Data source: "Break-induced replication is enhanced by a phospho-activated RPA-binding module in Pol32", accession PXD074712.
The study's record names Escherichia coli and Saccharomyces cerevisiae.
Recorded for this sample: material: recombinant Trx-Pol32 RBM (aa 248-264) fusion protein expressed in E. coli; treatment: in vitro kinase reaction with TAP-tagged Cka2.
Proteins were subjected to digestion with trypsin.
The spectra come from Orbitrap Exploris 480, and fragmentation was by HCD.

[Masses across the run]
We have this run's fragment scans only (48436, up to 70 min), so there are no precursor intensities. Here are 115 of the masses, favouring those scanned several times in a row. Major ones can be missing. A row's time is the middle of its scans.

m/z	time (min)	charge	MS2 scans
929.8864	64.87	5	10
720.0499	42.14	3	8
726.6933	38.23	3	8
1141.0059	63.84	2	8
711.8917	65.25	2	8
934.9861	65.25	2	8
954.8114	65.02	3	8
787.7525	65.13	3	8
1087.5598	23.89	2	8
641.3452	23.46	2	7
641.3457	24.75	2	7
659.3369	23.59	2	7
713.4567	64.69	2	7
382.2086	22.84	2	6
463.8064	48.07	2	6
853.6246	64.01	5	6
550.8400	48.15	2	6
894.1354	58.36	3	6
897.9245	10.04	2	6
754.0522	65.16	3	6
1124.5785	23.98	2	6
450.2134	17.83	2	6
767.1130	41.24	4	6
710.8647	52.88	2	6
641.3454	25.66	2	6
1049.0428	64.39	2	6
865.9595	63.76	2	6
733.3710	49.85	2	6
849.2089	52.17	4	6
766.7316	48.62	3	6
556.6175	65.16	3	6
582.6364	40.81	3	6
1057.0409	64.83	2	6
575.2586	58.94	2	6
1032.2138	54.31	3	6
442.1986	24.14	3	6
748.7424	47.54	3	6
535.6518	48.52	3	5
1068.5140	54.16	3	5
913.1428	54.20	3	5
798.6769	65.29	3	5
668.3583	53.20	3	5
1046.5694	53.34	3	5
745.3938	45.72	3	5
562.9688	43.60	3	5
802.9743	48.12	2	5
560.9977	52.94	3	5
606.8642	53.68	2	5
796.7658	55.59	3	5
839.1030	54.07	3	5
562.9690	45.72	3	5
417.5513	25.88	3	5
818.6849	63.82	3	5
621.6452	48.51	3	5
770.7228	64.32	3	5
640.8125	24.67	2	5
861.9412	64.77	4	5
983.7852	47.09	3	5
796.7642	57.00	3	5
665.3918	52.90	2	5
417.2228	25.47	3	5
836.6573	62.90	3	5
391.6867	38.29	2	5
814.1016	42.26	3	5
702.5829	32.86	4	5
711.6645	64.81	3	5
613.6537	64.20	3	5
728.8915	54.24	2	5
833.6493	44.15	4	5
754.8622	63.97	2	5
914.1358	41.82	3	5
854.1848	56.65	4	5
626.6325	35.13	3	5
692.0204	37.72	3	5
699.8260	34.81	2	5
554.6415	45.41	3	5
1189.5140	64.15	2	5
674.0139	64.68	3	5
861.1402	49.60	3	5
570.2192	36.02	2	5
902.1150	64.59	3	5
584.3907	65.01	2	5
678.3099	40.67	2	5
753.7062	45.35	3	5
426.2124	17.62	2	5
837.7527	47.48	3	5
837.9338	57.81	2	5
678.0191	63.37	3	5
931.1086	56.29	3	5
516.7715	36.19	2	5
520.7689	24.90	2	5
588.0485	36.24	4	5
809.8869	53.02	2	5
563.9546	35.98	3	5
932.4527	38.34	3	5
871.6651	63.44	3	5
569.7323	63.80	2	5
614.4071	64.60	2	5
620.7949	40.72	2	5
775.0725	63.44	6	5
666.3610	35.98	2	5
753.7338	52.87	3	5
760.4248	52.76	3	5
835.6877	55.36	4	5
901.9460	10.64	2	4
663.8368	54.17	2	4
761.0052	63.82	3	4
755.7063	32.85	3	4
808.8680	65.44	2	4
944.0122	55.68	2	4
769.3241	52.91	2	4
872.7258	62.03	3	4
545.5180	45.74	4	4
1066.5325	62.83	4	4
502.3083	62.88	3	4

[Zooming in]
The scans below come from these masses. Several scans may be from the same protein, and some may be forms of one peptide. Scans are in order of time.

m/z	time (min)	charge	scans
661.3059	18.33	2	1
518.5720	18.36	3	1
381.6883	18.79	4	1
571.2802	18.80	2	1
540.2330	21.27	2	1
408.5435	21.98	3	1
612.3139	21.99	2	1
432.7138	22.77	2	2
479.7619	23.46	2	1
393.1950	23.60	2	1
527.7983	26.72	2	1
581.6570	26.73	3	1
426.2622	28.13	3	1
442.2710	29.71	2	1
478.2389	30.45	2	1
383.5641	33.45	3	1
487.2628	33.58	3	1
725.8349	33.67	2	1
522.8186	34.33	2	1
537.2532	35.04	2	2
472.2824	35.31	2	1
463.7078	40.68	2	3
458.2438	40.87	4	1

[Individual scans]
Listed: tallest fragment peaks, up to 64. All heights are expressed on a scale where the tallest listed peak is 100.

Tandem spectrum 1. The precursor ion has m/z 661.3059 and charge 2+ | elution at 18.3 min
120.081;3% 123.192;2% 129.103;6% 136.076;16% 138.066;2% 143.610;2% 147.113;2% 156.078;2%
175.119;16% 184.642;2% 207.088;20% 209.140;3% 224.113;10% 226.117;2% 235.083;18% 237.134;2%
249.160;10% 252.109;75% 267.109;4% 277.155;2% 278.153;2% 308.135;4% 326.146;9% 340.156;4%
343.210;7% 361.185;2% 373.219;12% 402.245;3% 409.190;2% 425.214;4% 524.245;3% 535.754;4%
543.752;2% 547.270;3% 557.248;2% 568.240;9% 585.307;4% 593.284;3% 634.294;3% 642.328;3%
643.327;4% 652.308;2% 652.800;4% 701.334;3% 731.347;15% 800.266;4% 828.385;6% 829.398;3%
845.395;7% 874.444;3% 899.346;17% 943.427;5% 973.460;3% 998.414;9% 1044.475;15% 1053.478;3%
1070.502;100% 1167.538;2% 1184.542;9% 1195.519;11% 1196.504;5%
Assigned peaks: y1 at 175.119; a2 at 224.113; internal PQ at 226.117; b2-NH3 at 235.083; b2 at 252.109; y3 at 361.185; internal PQNPS at 524.245; y9^2+ at 535.754; y5 at 634.294; y6 at 731.347; y7 at 845.395; y9-NH3 at 1053.478; y9 at 1070.502; y10 at 1184.542
Candidate: HNPQNPSWADR (prob. 99%)
From: Transketolase 1 (tktA, P27302)

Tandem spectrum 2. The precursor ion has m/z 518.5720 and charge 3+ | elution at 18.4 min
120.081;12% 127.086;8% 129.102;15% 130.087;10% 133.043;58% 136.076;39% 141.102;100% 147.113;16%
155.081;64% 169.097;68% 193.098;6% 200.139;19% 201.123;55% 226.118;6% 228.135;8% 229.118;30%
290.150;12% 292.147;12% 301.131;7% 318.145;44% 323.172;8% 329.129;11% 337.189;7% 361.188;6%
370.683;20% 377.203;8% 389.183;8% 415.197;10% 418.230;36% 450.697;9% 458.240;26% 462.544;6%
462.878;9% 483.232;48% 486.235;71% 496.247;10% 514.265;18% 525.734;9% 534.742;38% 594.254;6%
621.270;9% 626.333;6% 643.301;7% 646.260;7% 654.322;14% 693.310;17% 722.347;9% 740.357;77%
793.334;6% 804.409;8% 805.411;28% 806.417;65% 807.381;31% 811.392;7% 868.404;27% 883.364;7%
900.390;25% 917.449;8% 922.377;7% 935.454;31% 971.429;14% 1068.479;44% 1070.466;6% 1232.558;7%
Assigned peaks: internal PG-CO at 127.086; y1-H2O at 129.102; y1-NH3 at 130.087; immonium C(cam) at 133.043; immonium Y at 136.076; a2 at 141.102; y1 at 147.113; internal PG at 155.081; b2 at 169.097; internal APG at 226.118; internal PGY at 318.145; b4 at 323.172; internal PAC[+57.0215] at 329.129; y6^2+ at 370.683; y3 at 377.203; internal APGY at 389.183; internal PGYP at 415.197; y7^2+ at 450.697; a5 at 458.240; y12^3+ at 462.544; y12^3+ 13C at 462.878; b5 at 486.235; y4-H2O at 496.247; y4 at 514.265; y9-H2O^2+ at 525.734; y9^2+ at 534.742; internal PEHTE at 594.254; a7 at 626.333; y5 at 643.301; b7 at 654.322; y12^2+ at 693.310; y6-H2O at 722.347; y6 at 740.357; y7-NH3 at 883.364; y7 at 900.390; y8 at 971.429; y9 at 1068.479
Candidate: PAPGYPAC[+57.0215]PEHTEK (prob. 99%)
From: Methionine synthase (metH, P13009)

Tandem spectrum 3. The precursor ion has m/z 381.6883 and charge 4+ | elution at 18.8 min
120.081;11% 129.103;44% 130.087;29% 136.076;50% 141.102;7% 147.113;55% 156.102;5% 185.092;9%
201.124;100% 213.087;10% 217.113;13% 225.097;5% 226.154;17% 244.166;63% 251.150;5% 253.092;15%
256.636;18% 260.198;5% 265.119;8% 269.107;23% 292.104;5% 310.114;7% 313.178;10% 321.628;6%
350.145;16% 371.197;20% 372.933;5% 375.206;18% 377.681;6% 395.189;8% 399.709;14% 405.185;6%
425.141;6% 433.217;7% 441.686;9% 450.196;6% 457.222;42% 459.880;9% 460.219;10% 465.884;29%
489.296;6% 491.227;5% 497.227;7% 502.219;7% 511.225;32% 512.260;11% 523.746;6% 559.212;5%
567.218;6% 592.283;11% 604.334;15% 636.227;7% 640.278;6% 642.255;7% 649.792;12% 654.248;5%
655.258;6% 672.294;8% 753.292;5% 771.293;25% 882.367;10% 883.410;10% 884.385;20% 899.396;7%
Assigned peaks: y1-H2O at 129.103; y1-NH3 at 130.087; immonium Y at 136.076; y1 at 147.113; b2 at 226.154; y2 at 244.166; y4^2+ at 256.636; y5^2+ at 313.178; internal PDH at 350.145; y3 at 375.206; y9^3+ at 395.189; y7-H2O^2+ at 433.217; b7-NH3^2+ at 441.686; b7^2+ at 450.196; b11^3+ at 459.880; b11^3+ 13C at 460.219; y11^3+ at 465.884; y4 at 512.260; y8^2+ at 523.746; internal HYEE at 559.212; y9^2+ at 592.283; internal PDHYE at 642.255; y10^2+ at 649.792; internal PDHYEE at 771.293; b7-NH3 at 882.367; b7 at 899.396
Candidate: KPDHYEEIHMPK (prob. 99%)
From: Cytochrome bo(3) ubiquinol oxidase subunit 1 (cyoB, P0ABJ0)

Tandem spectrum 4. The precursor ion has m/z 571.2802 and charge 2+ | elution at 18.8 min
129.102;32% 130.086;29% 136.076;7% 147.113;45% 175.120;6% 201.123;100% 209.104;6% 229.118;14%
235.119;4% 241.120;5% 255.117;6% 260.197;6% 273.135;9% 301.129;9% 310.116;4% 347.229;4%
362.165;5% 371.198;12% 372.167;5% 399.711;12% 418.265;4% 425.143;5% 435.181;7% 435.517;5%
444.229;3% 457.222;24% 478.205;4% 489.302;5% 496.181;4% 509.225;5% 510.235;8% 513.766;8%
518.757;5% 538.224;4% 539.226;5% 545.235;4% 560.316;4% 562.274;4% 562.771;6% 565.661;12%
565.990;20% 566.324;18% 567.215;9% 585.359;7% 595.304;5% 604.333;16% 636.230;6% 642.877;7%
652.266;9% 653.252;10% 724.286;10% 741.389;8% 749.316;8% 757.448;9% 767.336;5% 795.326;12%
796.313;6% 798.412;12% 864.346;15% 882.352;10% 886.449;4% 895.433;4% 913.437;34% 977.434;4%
Assigned peaks: y1-H2O at 129.102; y1-NH3 at 130.086; y1 at 147.113; a2 at 201.123; b2 at 229.118; y2 at 260.197; internal DGH at 310.116; y3 at 347.229; y7^2+ at 371.198; y8^2+ at 399.711; y4 at 418.265; internal DGHD at 425.143; y9^2+ at 457.222; y5 at 489.302; y10^2+ at 513.766; b5 at 538.224; parent-H2O^2+ at 562.274; y6 at 604.333; b6 at 653.252; b7 at 724.286; y7 at 741.389; a8 at 767.336; b8 at 795.326; y8 at 798.412; b9-H2O at 864.346; b9 at 882.352; y9-H2O at 895.433; y9 at 913.437; b10-H2O at 977.434
Candidate: DIDGHDAASIK (prob. 99%)
From: Transketolase 1 (tktA, P27302)

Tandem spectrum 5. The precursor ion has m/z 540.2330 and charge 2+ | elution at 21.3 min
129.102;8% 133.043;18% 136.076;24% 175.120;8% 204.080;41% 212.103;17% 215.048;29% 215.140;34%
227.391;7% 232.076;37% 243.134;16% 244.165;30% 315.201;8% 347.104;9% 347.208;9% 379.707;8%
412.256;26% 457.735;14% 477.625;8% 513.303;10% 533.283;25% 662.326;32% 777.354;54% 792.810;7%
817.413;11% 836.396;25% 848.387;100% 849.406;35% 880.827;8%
Assigned peaks: immonium C(cam) at 133.043; y1 at 175.120; a2 at 204.080; b2 at 232.076; internal C[+57.0215]AD at 347.104; y3 at 347.208; y4 at 533.283; y5 at 662.326; y6 at 777.354; y7 at 848.387
Candidate: AC[+57.0215]ADEWTAR (prob. 99%)
From: Methionine synthase (metH, P13009)

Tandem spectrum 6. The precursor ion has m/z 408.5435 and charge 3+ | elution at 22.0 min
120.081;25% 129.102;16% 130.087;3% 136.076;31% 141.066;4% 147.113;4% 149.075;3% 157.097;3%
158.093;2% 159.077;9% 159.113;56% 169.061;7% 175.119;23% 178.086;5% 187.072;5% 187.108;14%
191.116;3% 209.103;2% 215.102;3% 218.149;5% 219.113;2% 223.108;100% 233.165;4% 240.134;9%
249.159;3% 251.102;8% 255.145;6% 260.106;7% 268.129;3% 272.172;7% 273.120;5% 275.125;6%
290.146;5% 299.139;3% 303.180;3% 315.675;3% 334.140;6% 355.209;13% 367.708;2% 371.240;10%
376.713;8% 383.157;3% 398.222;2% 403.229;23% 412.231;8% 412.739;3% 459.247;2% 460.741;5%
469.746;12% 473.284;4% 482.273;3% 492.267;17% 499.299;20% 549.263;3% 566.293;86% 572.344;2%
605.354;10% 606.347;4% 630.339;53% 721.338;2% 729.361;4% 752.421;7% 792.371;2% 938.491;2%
Assigned peaks: immonium F at 120.081; y1-H2O at 129.102; y1-NH3 at 130.087; y1 at 147.113; a2 at 159.077; b2-H2O at 169.061; b2 at 187.072; y2 at 218.149; b3-H2O at 268.129; y5^2+ at 303.180; internal DAF at 334.140; y3 at 355.209; y6^2+ at 376.713; b4-H2O at 383.157; internal FIH at 398.222; y7^2+ at 412.231; internal IHHA at 459.247; y8-H2O^2+ at 460.741; y8^2+ at 469.746; y4 at 492.267; y5 at 605.354; y6 at 752.421; y8 at 938.491
Candidate: EGVDAFIHHAK (prob. 99%)
From: Methionine synthase (metH, P13009)

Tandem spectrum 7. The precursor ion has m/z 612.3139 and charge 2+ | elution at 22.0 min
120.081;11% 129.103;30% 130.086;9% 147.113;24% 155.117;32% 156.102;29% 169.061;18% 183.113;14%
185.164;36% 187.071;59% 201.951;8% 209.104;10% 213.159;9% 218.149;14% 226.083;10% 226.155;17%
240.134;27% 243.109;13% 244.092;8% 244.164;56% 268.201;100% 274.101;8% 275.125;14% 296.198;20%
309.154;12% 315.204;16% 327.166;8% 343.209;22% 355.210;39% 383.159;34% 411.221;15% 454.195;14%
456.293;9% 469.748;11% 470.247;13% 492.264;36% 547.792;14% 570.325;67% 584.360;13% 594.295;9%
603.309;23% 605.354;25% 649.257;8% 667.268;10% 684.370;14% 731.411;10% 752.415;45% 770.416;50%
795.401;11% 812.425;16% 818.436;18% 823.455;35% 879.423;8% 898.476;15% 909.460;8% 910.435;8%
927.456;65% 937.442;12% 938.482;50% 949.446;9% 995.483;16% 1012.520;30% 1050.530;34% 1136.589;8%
Same neutral mass as scan 6, in a different charge state and at about the same time. Shared peaks include that scan's y1, y2, y3, y4, y5, y6, y8 and y8^2+.
Assigned peaks: immonium F at 120.081; y1-H2O at 129.103; y1-NH3 at 130.086; y1 at 147.113; b2-H2O at 169.061; b2 at 187.071; y2 at 218.149; y3 at 355.210; b4-H2O at 383.159; b5-H2O at 454.195; y8^2+ at 469.748; y4 at 492.264; y10^2+ at 547.792; parent-H2O^2+ at 603.309; y5 at 605.354; y6 at 752.415; y7 at 823.455; y8 at 938.482
Candidate: EGVDAFIHHAK (prob. 99%)
From: Methionine synthase (metH, P13009)
Probably co-isolated: VINQGEGAIPAR [z=2] - b2 at 213.159; y3 at 343.209; y4 at 456.293; y8 at 770.416; y9 at 898.476; y10 at 1012.520

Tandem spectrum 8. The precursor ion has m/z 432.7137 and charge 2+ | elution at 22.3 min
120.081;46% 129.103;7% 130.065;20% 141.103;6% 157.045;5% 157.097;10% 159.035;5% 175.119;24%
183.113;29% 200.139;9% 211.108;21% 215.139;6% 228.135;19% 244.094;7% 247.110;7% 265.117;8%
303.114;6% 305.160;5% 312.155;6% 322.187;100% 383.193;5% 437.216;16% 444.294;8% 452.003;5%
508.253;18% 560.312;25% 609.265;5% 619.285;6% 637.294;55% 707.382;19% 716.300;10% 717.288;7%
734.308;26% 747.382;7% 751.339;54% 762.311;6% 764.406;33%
Assigned peaks: immonium F at 120.081; y1 at 175.119; a2 at 200.139; b2-NH3 at 211.108; b2 at 228.135; internal NE at 244.094; y2-NH3 at 305.160; y2 at 322.187; y3 at 437.216; y4 at 508.253; y5-H2O at 619.285; y5 at 637.294; y6-NH3 at 734.308; y6 at 751.339
Candidate: LNEADFR (prob. 99%)
From: Methionine synthase (metH, P13009)

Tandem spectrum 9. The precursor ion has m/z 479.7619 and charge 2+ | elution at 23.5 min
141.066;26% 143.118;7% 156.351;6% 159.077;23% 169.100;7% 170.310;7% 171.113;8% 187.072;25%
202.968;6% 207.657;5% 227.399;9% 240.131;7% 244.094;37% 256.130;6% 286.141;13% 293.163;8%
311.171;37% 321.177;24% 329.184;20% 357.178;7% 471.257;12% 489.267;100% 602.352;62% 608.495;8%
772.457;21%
Assigned peaks: internal GL-CO at 143.118; a2 at 159.077; internal GL at 171.113; b2 at 187.072; b3 at 244.094; internal PAS at 256.130; internal DGL at 286.141; y6-NH3^2+ at 293.163; y3 at 321.177; a4 at 329.184; b4 at 357.178; y5 at 489.267; y6 at 602.352; y8 at 772.457
Candidate: ADGLLPASSK (prob. 99%)
From: Glutamate-pyruvate aminotransferase AlaC (alaC, P77434)

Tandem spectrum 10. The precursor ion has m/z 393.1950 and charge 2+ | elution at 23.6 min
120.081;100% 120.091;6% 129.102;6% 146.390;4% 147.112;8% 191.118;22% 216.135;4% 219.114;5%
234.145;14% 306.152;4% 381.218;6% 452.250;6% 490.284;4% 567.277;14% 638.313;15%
Assigned peaks: immonium F at 120.081; y1-H2O at 129.102; y1 at 147.112; a2 at 191.118; y2-H2O at 216.135; b2 at 219.114; y2 at 234.145; y3 at 381.218; y4 at 452.250; y5 at 567.277; y6 at 638.313
Candidate: FADAFSK (prob. 99%)
From: Modulator of FtsH protease HflC (hflC, P0ABC5)

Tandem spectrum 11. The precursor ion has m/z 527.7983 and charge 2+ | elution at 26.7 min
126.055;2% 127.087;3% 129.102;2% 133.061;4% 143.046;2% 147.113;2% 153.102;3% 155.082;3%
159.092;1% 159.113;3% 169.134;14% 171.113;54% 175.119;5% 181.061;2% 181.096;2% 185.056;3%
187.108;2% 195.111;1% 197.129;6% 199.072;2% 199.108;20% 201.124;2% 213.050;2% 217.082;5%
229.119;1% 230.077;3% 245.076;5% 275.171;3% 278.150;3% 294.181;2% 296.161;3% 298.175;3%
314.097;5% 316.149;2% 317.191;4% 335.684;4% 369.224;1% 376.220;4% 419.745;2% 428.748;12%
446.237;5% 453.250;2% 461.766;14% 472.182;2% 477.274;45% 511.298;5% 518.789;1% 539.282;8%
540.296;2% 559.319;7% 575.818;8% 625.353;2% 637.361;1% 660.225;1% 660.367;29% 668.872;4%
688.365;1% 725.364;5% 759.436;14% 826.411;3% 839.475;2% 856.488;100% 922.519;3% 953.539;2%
Assigned peaks: internal PV-CO at 169.134; a2 at 171.113; y1 at 175.119; b2-H2O at 181.096; internal PV at 197.129; b2 at 199.108; internal VT at 201.124; b3-H2O at 278.150; internal PPV at 294.181; b3 at 296.161; internal PVT at 298.175; y3 at 317.191; y8-H2O^2+ at 419.745; y8^2+ at 428.748; y4 at 446.237; y9^2+ at 477.274; parent-H2O^2+ at 518.789; y5 at 559.319; y6 at 660.367; y7 at 759.436; y8 at 856.488; y9 at 953.539
Candidate: TPPVTLEAAR (prob. 99%)
From: Methionine synthase (metH, P13009)
Probably co-isolated: DNTWYTGAK [z=2] - y1 at 147.113; b2 at 230.077; y3 at 275.171; y4 at 376.220; y5 at 539.282; y6 at 725.364; y7 at 826.411

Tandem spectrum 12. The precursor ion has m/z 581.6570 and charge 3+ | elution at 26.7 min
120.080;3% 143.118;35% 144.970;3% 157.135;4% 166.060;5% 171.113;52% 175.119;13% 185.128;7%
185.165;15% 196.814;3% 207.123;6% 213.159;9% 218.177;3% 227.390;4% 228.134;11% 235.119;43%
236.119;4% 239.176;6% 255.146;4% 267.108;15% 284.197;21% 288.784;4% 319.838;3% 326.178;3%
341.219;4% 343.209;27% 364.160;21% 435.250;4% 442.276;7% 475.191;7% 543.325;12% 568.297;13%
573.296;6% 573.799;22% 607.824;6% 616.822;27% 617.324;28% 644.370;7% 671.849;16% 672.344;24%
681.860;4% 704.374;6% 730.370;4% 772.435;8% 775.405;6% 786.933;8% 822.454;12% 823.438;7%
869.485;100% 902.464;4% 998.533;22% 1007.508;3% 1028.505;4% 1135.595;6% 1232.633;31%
Assigned peaks: a2 at 143.118; internal AL-CO at 157.135; b2 at 171.113; y1 at 175.119; internal AL at 185.128; internal LV-CO at 185.165; internal PH-CO at 207.123; internal LV at 213.159; internal VQ at 228.134; internal PH at 235.119; internal HE at 267.108; b3 at 284.197; y3-NH3 at 326.178; internal LVQ at 341.219; y3 at 343.209; internal PHE at 364.160; y9^2+ at 435.250; y4 at 442.276; y5 at 543.325; y11^2+ at 568.297; y12-H2O^2+ at 607.824; y12^2+ at 616.822; y12^2+ 13C at 617.324; y6 at 644.370; y13-H2O^2+ at 671.849; y13-NH3^2+ at 672.344; y8 at 772.435; y15^2+ at 786.933; y16^2+ at 822.454; y9 at 869.485; y10 at 998.533; y11 at 1135.595; y12 at 1232.633
Candidate: VALVQPHEPGATTVPAR (prob. 99%)
From: Beta sliding clamp (dnaN, P0A990)

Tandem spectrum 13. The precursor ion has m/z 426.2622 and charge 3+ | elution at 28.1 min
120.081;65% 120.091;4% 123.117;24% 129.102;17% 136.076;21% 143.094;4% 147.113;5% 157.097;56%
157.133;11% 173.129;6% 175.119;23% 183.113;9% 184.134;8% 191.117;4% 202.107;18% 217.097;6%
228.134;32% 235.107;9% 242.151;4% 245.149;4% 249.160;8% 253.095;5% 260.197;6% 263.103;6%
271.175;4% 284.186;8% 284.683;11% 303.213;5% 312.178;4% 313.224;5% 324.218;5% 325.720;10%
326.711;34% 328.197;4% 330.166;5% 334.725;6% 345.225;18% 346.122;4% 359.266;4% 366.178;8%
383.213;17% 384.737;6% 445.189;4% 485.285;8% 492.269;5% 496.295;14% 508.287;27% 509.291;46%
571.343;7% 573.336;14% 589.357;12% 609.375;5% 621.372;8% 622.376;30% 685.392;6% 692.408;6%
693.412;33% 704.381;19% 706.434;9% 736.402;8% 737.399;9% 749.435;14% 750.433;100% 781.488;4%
Assigned peaks: y1 at 175.119; y2 at 312.178; y3 at 383.213; y4 at 496.295; y9-H2O^2+ at 509.291; b5 at 571.343; y5 at 609.375; y6 at 706.434; b7 at 781.488
Candidate: KLSLEPLIAHR (prob. 90%)
From: Galactitol 1-phosphate 5-dehydrogenase (gatD, P0A9S4)

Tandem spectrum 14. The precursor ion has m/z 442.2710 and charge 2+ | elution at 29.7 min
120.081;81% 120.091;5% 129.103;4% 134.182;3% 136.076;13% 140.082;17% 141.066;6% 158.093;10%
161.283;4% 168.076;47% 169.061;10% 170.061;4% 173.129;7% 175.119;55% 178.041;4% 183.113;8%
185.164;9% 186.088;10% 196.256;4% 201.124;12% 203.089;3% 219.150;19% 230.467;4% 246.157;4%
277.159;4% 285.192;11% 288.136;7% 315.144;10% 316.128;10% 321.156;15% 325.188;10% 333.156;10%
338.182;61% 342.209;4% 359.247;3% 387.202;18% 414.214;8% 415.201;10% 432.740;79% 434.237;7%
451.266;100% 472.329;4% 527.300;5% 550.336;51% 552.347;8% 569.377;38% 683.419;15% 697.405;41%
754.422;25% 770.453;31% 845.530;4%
Assigned peaks: y1-NH3 at 158.093; a2 at 173.129; y1 at 175.119; b2-H2O at 183.113; b2 at 201.124; y2 at 246.157; y5^2+ at 285.192; internal NPL at 325.188; y6^2+ at 342.209; y4 at 472.329; y5-NH3 at 552.347; y5 at 569.377; y6 at 683.419; y7 at 770.453
Candidate: ISNPLLAR (prob. 99%)
From: Small ribosomal subunit protein eS24A (RPS24A, P0CX31, Saccharomyces cerevisiae)

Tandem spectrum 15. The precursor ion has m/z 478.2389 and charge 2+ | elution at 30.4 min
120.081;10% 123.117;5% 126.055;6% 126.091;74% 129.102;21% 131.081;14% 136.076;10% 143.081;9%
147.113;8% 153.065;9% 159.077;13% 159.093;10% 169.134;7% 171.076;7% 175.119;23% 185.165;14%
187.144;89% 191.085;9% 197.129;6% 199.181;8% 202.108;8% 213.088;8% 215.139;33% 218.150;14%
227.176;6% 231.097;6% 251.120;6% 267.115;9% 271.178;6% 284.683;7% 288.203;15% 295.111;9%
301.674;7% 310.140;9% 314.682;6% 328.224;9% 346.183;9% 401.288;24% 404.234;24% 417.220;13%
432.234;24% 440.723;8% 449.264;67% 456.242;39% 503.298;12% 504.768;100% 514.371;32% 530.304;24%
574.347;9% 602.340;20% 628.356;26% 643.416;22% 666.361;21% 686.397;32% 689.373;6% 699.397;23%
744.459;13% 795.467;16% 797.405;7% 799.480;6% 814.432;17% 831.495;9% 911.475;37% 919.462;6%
Assigned peaks: y1-H2O at 129.102; a2 at 131.081; immonium Y at 136.076; y1 at 147.113; b2 at 159.077; immonium W at 159.093; y2 at 218.150; y3 at 404.234; y4 at 503.298; y5 at 666.361; y6 at 797.405
Candidate: ASMYVWAK (prob. 90%)
From: Glutamate-pyruvate aminotransferase AlaC (alaC, P77434)

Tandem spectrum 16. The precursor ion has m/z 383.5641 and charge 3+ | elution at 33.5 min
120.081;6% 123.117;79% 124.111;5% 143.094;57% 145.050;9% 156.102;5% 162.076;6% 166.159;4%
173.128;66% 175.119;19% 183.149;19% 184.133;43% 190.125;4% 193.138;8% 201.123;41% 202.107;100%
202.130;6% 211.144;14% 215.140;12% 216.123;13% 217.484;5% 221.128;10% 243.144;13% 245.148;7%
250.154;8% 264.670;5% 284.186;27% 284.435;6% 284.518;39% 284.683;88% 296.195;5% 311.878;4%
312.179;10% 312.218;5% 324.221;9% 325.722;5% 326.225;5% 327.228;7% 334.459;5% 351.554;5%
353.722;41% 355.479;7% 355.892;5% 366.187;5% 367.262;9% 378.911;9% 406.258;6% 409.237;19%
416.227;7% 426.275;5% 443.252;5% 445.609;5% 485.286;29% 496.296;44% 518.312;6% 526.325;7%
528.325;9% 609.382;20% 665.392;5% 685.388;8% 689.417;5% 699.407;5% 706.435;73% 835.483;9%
Against scan 13, this peptide measures about 128.09 Da lighter. Shared peaks include that scan's y1, y2, y4, y5 and y6. Moved by the same mass: that scan's b5 to 443.252 (b4 here).
Assigned peaks: a2 at 173.128; y1 at 175.119; b2 at 201.123; b3-H2O at 296.195; y2 at 312.179; y6^2+ at 353.722; y3-NH3 at 366.187; y7-H2O^2+ at 409.237; b4 at 443.252; y4 at 496.296; y5 at 609.382; y6-NH3 at 689.417; y6 at 706.435; y7 at 835.483
Candidate: LSLEPLIAHR (prob. 99%)
From: Galactitol 1-phosphate 5-dehydrogenase (gatD, P0A9S4)

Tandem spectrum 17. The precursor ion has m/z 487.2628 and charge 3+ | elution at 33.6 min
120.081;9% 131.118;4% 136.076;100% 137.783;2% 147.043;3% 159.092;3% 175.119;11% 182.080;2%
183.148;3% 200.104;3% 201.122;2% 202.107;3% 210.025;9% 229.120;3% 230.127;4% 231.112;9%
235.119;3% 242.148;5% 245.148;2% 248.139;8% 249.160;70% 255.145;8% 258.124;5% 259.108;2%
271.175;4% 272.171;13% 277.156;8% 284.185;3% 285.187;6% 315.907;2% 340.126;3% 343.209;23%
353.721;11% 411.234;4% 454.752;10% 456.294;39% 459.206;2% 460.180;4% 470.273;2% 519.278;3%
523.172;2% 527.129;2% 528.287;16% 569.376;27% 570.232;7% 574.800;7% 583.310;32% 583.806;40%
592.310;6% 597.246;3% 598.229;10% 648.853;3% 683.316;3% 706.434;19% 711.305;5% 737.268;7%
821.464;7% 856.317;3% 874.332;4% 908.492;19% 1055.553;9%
Assigned peaks: immonium F at 120.081; immonium Y at 136.076; y1 at 175.119; internal IQ at 242.148; a2 at 249.160; y2-NH3 at 255.145; y2 at 272.171; b2 at 277.156; y5^2+ at 285.187; internal SDH at 340.126; y3 at 343.209; y6^2+ at 353.721; y7^2+ at 411.234; y8^2+ at 454.752; y4 at 456.294; y9-H2O^2+ at 519.278; y9^2+ at 528.287; y5 at 569.376; y10-H2O^2+ at 583.310; y10-NH3^2+ at 583.806; y10^2+ at 592.310; y11^2+ at 648.853; y6 at 706.434; y7 at 821.464; y8 at 908.492; y9 at 1055.553
Candidate: YIQFSDHIIAPR (prob. 99%)
From: Metal-binding protein ZinT (zinT, P76344)

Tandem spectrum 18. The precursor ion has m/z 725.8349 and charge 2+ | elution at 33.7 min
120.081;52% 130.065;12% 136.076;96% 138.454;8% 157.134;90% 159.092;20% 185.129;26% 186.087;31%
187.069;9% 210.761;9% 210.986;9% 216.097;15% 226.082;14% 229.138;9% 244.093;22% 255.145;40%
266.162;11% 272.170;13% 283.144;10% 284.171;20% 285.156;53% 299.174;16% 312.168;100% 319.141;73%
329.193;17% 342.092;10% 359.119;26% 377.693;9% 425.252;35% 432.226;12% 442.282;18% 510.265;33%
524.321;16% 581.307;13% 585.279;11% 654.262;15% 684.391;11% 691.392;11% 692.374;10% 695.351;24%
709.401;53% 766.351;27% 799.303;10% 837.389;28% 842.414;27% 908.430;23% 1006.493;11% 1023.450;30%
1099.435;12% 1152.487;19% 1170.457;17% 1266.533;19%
Assigned peaks: immonium Y at 136.076; a2 at 157.134; b2 at 185.129; b3 at 299.174; y2 at 319.141; internal NED at 359.119; y3 at 432.226; y6 at 766.351; y7 at 837.389; y8 at 908.430; y9 at 1023.450; y10 at 1152.487; y11 at 1266.533
Candidate: AINEDAAGNYIHY (prob. 99%)
From: Transketolase 1 (tktA, P27302)

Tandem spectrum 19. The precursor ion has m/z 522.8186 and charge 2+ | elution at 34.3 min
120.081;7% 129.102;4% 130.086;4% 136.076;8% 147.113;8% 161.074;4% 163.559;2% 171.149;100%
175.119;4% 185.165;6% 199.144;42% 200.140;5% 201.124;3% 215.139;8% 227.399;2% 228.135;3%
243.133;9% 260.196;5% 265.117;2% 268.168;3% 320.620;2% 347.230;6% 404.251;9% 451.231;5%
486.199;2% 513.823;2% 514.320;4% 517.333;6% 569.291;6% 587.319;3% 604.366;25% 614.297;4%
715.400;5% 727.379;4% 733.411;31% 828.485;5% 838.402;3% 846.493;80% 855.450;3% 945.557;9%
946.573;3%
Assigned peaks: y1-H2O at 129.102; y1-NH3 at 130.086; y1 at 147.113; a2 at 171.149; b2 at 199.144; internal SL at 201.124; internal LE-CO at 215.139; internal LE at 243.133; y2 at 260.196; y3 at 347.230; y4 at 404.251; y5 at 517.333; y6 at 604.366; y7-H2O at 715.400; y7 at 733.411; y8-H2O at 828.485; y8 at 846.493; y9 at 945.557
Candidate: VVLESLGSIK (prob. 99%)
From: Delta-aminolevulinic acid dehydratase (hemB, P0ACB2)

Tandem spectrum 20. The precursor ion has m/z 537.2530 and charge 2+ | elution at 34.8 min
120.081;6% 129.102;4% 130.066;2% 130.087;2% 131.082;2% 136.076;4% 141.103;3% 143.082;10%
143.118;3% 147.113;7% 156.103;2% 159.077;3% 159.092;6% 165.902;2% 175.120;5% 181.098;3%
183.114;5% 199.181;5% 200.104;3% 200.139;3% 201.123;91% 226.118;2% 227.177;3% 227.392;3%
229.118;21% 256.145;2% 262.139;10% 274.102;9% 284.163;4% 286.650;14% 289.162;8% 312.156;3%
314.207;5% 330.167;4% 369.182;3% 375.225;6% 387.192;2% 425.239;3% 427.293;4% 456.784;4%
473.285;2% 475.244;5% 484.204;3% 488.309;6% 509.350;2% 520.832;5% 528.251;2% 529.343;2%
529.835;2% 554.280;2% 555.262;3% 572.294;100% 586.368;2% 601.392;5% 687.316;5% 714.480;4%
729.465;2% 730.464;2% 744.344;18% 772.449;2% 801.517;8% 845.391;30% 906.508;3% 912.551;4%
Assigned peaks: internal TG-CO at 131.082; internal TG at 159.077; immonium W at 159.092; y1 at 175.120; a2 at 201.123; b2 at 229.118; internal TGD at 274.102; y5^2+ at 286.650; y3 at 289.162; b3-H2O at 312.156; b3 at 330.167; b4-H2O at 369.182; b4 at 387.192; y4 at 475.244; b5-H2O at 484.204; parent-H2O^2+ at 528.251; y5-NH3 at 555.262; y5 at 572.294; y6 at 687.316; y7 at 744.344; y8 at 845.391
Candidate: DLTGDPWGGR (prob. 99%)
From: Cytochrome bo(3) ubiquinol oxidase subunit 1 (cyoB, P0ABJ0)

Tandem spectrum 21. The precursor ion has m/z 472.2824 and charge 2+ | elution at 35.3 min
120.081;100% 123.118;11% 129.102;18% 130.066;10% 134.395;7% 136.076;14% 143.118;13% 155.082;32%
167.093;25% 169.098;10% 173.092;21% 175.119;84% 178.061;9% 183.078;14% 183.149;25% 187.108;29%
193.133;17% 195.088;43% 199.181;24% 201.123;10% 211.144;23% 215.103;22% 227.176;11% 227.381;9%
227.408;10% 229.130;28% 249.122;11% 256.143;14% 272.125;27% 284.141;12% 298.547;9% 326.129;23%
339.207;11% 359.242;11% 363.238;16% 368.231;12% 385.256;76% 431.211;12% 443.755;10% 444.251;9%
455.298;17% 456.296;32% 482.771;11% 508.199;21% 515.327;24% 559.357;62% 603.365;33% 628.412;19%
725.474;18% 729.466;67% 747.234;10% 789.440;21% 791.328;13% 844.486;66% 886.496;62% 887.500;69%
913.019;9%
Assigned peaks: y1 at 175.119; a2 at 187.108; b2 at 215.103; y2-NH3 at 229.130; b3 at 272.125; y3 at 359.242; y4-NH3 at 455.298; y5 at 559.357; y7 at 729.466; y8 at 844.486
Candidate: VDGLSIIAR (prob. 99%)
From: Putative uncharacterized protein YhiL (yhiL, P37629)
Probably co-isolated: EAMGHPWFAPIR [z=3] - y3 at 385.256; y4 at 456.296; y5 at 603.365; y6 at 789.440; y7 at 886.496

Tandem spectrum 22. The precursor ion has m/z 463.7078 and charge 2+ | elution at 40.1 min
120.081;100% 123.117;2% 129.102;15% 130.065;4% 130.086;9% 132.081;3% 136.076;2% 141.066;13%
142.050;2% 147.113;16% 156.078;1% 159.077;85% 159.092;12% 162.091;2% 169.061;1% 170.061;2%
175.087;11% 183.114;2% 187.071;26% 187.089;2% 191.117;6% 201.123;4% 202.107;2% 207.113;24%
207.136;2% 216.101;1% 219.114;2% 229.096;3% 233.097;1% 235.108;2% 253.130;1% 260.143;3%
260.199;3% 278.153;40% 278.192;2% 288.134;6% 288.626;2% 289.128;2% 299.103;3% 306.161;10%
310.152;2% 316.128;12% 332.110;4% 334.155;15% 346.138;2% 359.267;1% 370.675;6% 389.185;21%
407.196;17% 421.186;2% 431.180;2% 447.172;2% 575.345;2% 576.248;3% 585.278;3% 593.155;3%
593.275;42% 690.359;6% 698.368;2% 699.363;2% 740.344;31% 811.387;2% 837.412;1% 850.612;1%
Assigned peaks: immonium F at 120.081; y1-H2O at 129.102; y1-NH3 at 130.086; y1 at 147.113; a2 at 159.077; immonium W at 159.092; b2-H2O at 169.061; b2 at 187.071; internal AF-CO at 191.117; internal AF at 219.114; y2-H2O at 260.143; y2 at 278.153; y4-H2O^2+ at 288.134; y4-NH3^2+ at 288.626; internal FW-CO at 306.161; b3-H2O at 316.128; internal FW at 334.155; y5^2+ at 370.675; y3-H2O at 389.185; y3 at 407.196; internal WEM at 447.172; y4-NH3 at 576.248; y4 at 593.275; y5 at 740.344; y6 at 811.387
Candidate: DAFWEMK (prob. 99%)
From: Cytochrome bo(3) ubiquinol oxidase subunit 1 (cyoB, P0ABJ0)

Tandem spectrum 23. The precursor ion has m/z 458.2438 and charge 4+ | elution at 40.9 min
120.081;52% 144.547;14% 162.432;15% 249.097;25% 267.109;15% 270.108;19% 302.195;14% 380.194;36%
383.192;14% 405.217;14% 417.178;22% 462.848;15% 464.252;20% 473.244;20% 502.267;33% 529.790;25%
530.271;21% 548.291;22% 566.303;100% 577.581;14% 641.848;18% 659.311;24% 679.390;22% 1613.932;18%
Assigned peaks: immonium F at 120.081; internal EH-H2O at 249.097; internal EH at 267.109; internal PDG at 270.108; internal IEH at 380.194; internal PDGL at 383.192; b4 at 417.178; y8-H2O^2+ at 464.252; y8^2+ at 473.244; a5 at 502.267; y9^2+ at 529.790; b5 at 530.271; y5 at 566.303; y11-H2O^2+ at 641.848; b6 at 659.311; y6 at 679.390
Candidate: FPDGLELIEHIPQGHK (prob. 90%)
From: Galactarate dehydratase (L-threo-forming) (garD, P39829)

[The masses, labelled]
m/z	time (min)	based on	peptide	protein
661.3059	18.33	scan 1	HNPQNPSWADR	tktA
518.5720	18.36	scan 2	PAPGYPAC[+57.0215]PEHTEK	metH
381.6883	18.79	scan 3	KPDHYEEIHMPK	cyoB
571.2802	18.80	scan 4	DIDGHDAASIK	tktA
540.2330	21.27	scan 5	AC[+57.0215]ADEWTAR	metH
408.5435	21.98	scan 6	EGVDAFIHHAK	metH
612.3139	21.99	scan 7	EGVDAFIHHAK	metH
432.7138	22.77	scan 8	LNEADFR	metH
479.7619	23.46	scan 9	ADGLLPASSK	alaC
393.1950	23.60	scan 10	FADAFSK	hflC
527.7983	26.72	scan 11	TPPVTLEAAR	metH
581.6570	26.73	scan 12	VALVQPHEPGATTVPAR	dnaN
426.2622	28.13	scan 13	KLSLEPLIAHR	gatD
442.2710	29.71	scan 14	ISNPLLAR	RPS24A
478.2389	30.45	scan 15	ASMYVWAK	alaC
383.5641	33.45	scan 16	LSLEPLIAHR	gatD
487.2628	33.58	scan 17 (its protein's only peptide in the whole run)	YIQFSDHIIAPR	zinT (rests on one peptide)
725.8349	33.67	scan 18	AINEDAAGNYIHY	tktA
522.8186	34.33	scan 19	VVLESLGSIK	hemB
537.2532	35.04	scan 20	DLTGDPWGGR	cyoB
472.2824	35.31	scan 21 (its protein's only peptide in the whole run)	VDGLSIIAR	yhiL (rests on one peptide)
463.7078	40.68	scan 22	DAFWEMK	cyoB
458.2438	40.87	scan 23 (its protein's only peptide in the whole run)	FPDGLELIEHIPQGHK	garD (rests on one peptide)

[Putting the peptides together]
- Scans 1, 4 and 18: 3 peptides of Transketolase 1 (tktA, P27302). These scans cover residues 47-57, 215-225 and 395-407 of its 663 residues.
- Scans 2, 5, 6, 7, 8 and 11: 5 peptides of Methionine synthase (metH, P13009). These scans cover residues 32-38, 113-121, 461-471, 901-910 and 1135-1148 of its 1227 residues.
- Scans 3, 20 and 22: 3 peptides of Cytochrome bo(3) ubiquinol oxidase subunit 1 (cyoB, P0ABJ0). These scans cover residues 528-537, 562-568 and 576-587 of its 663 residues.
- Scans 9 and 15: 2 peptides of Glutamate-pyruvate aminotransferase AlaC (alaC, P77434). These scans cover residues 326-333 and 396-405 of its 412 residues.
- Scans 13 and 16: 2 peptides of Galactitol 1-phosphate 5-dehydrogenase (gatD, P0A9S4). These scans cover residues 310-320 of its 346 residues.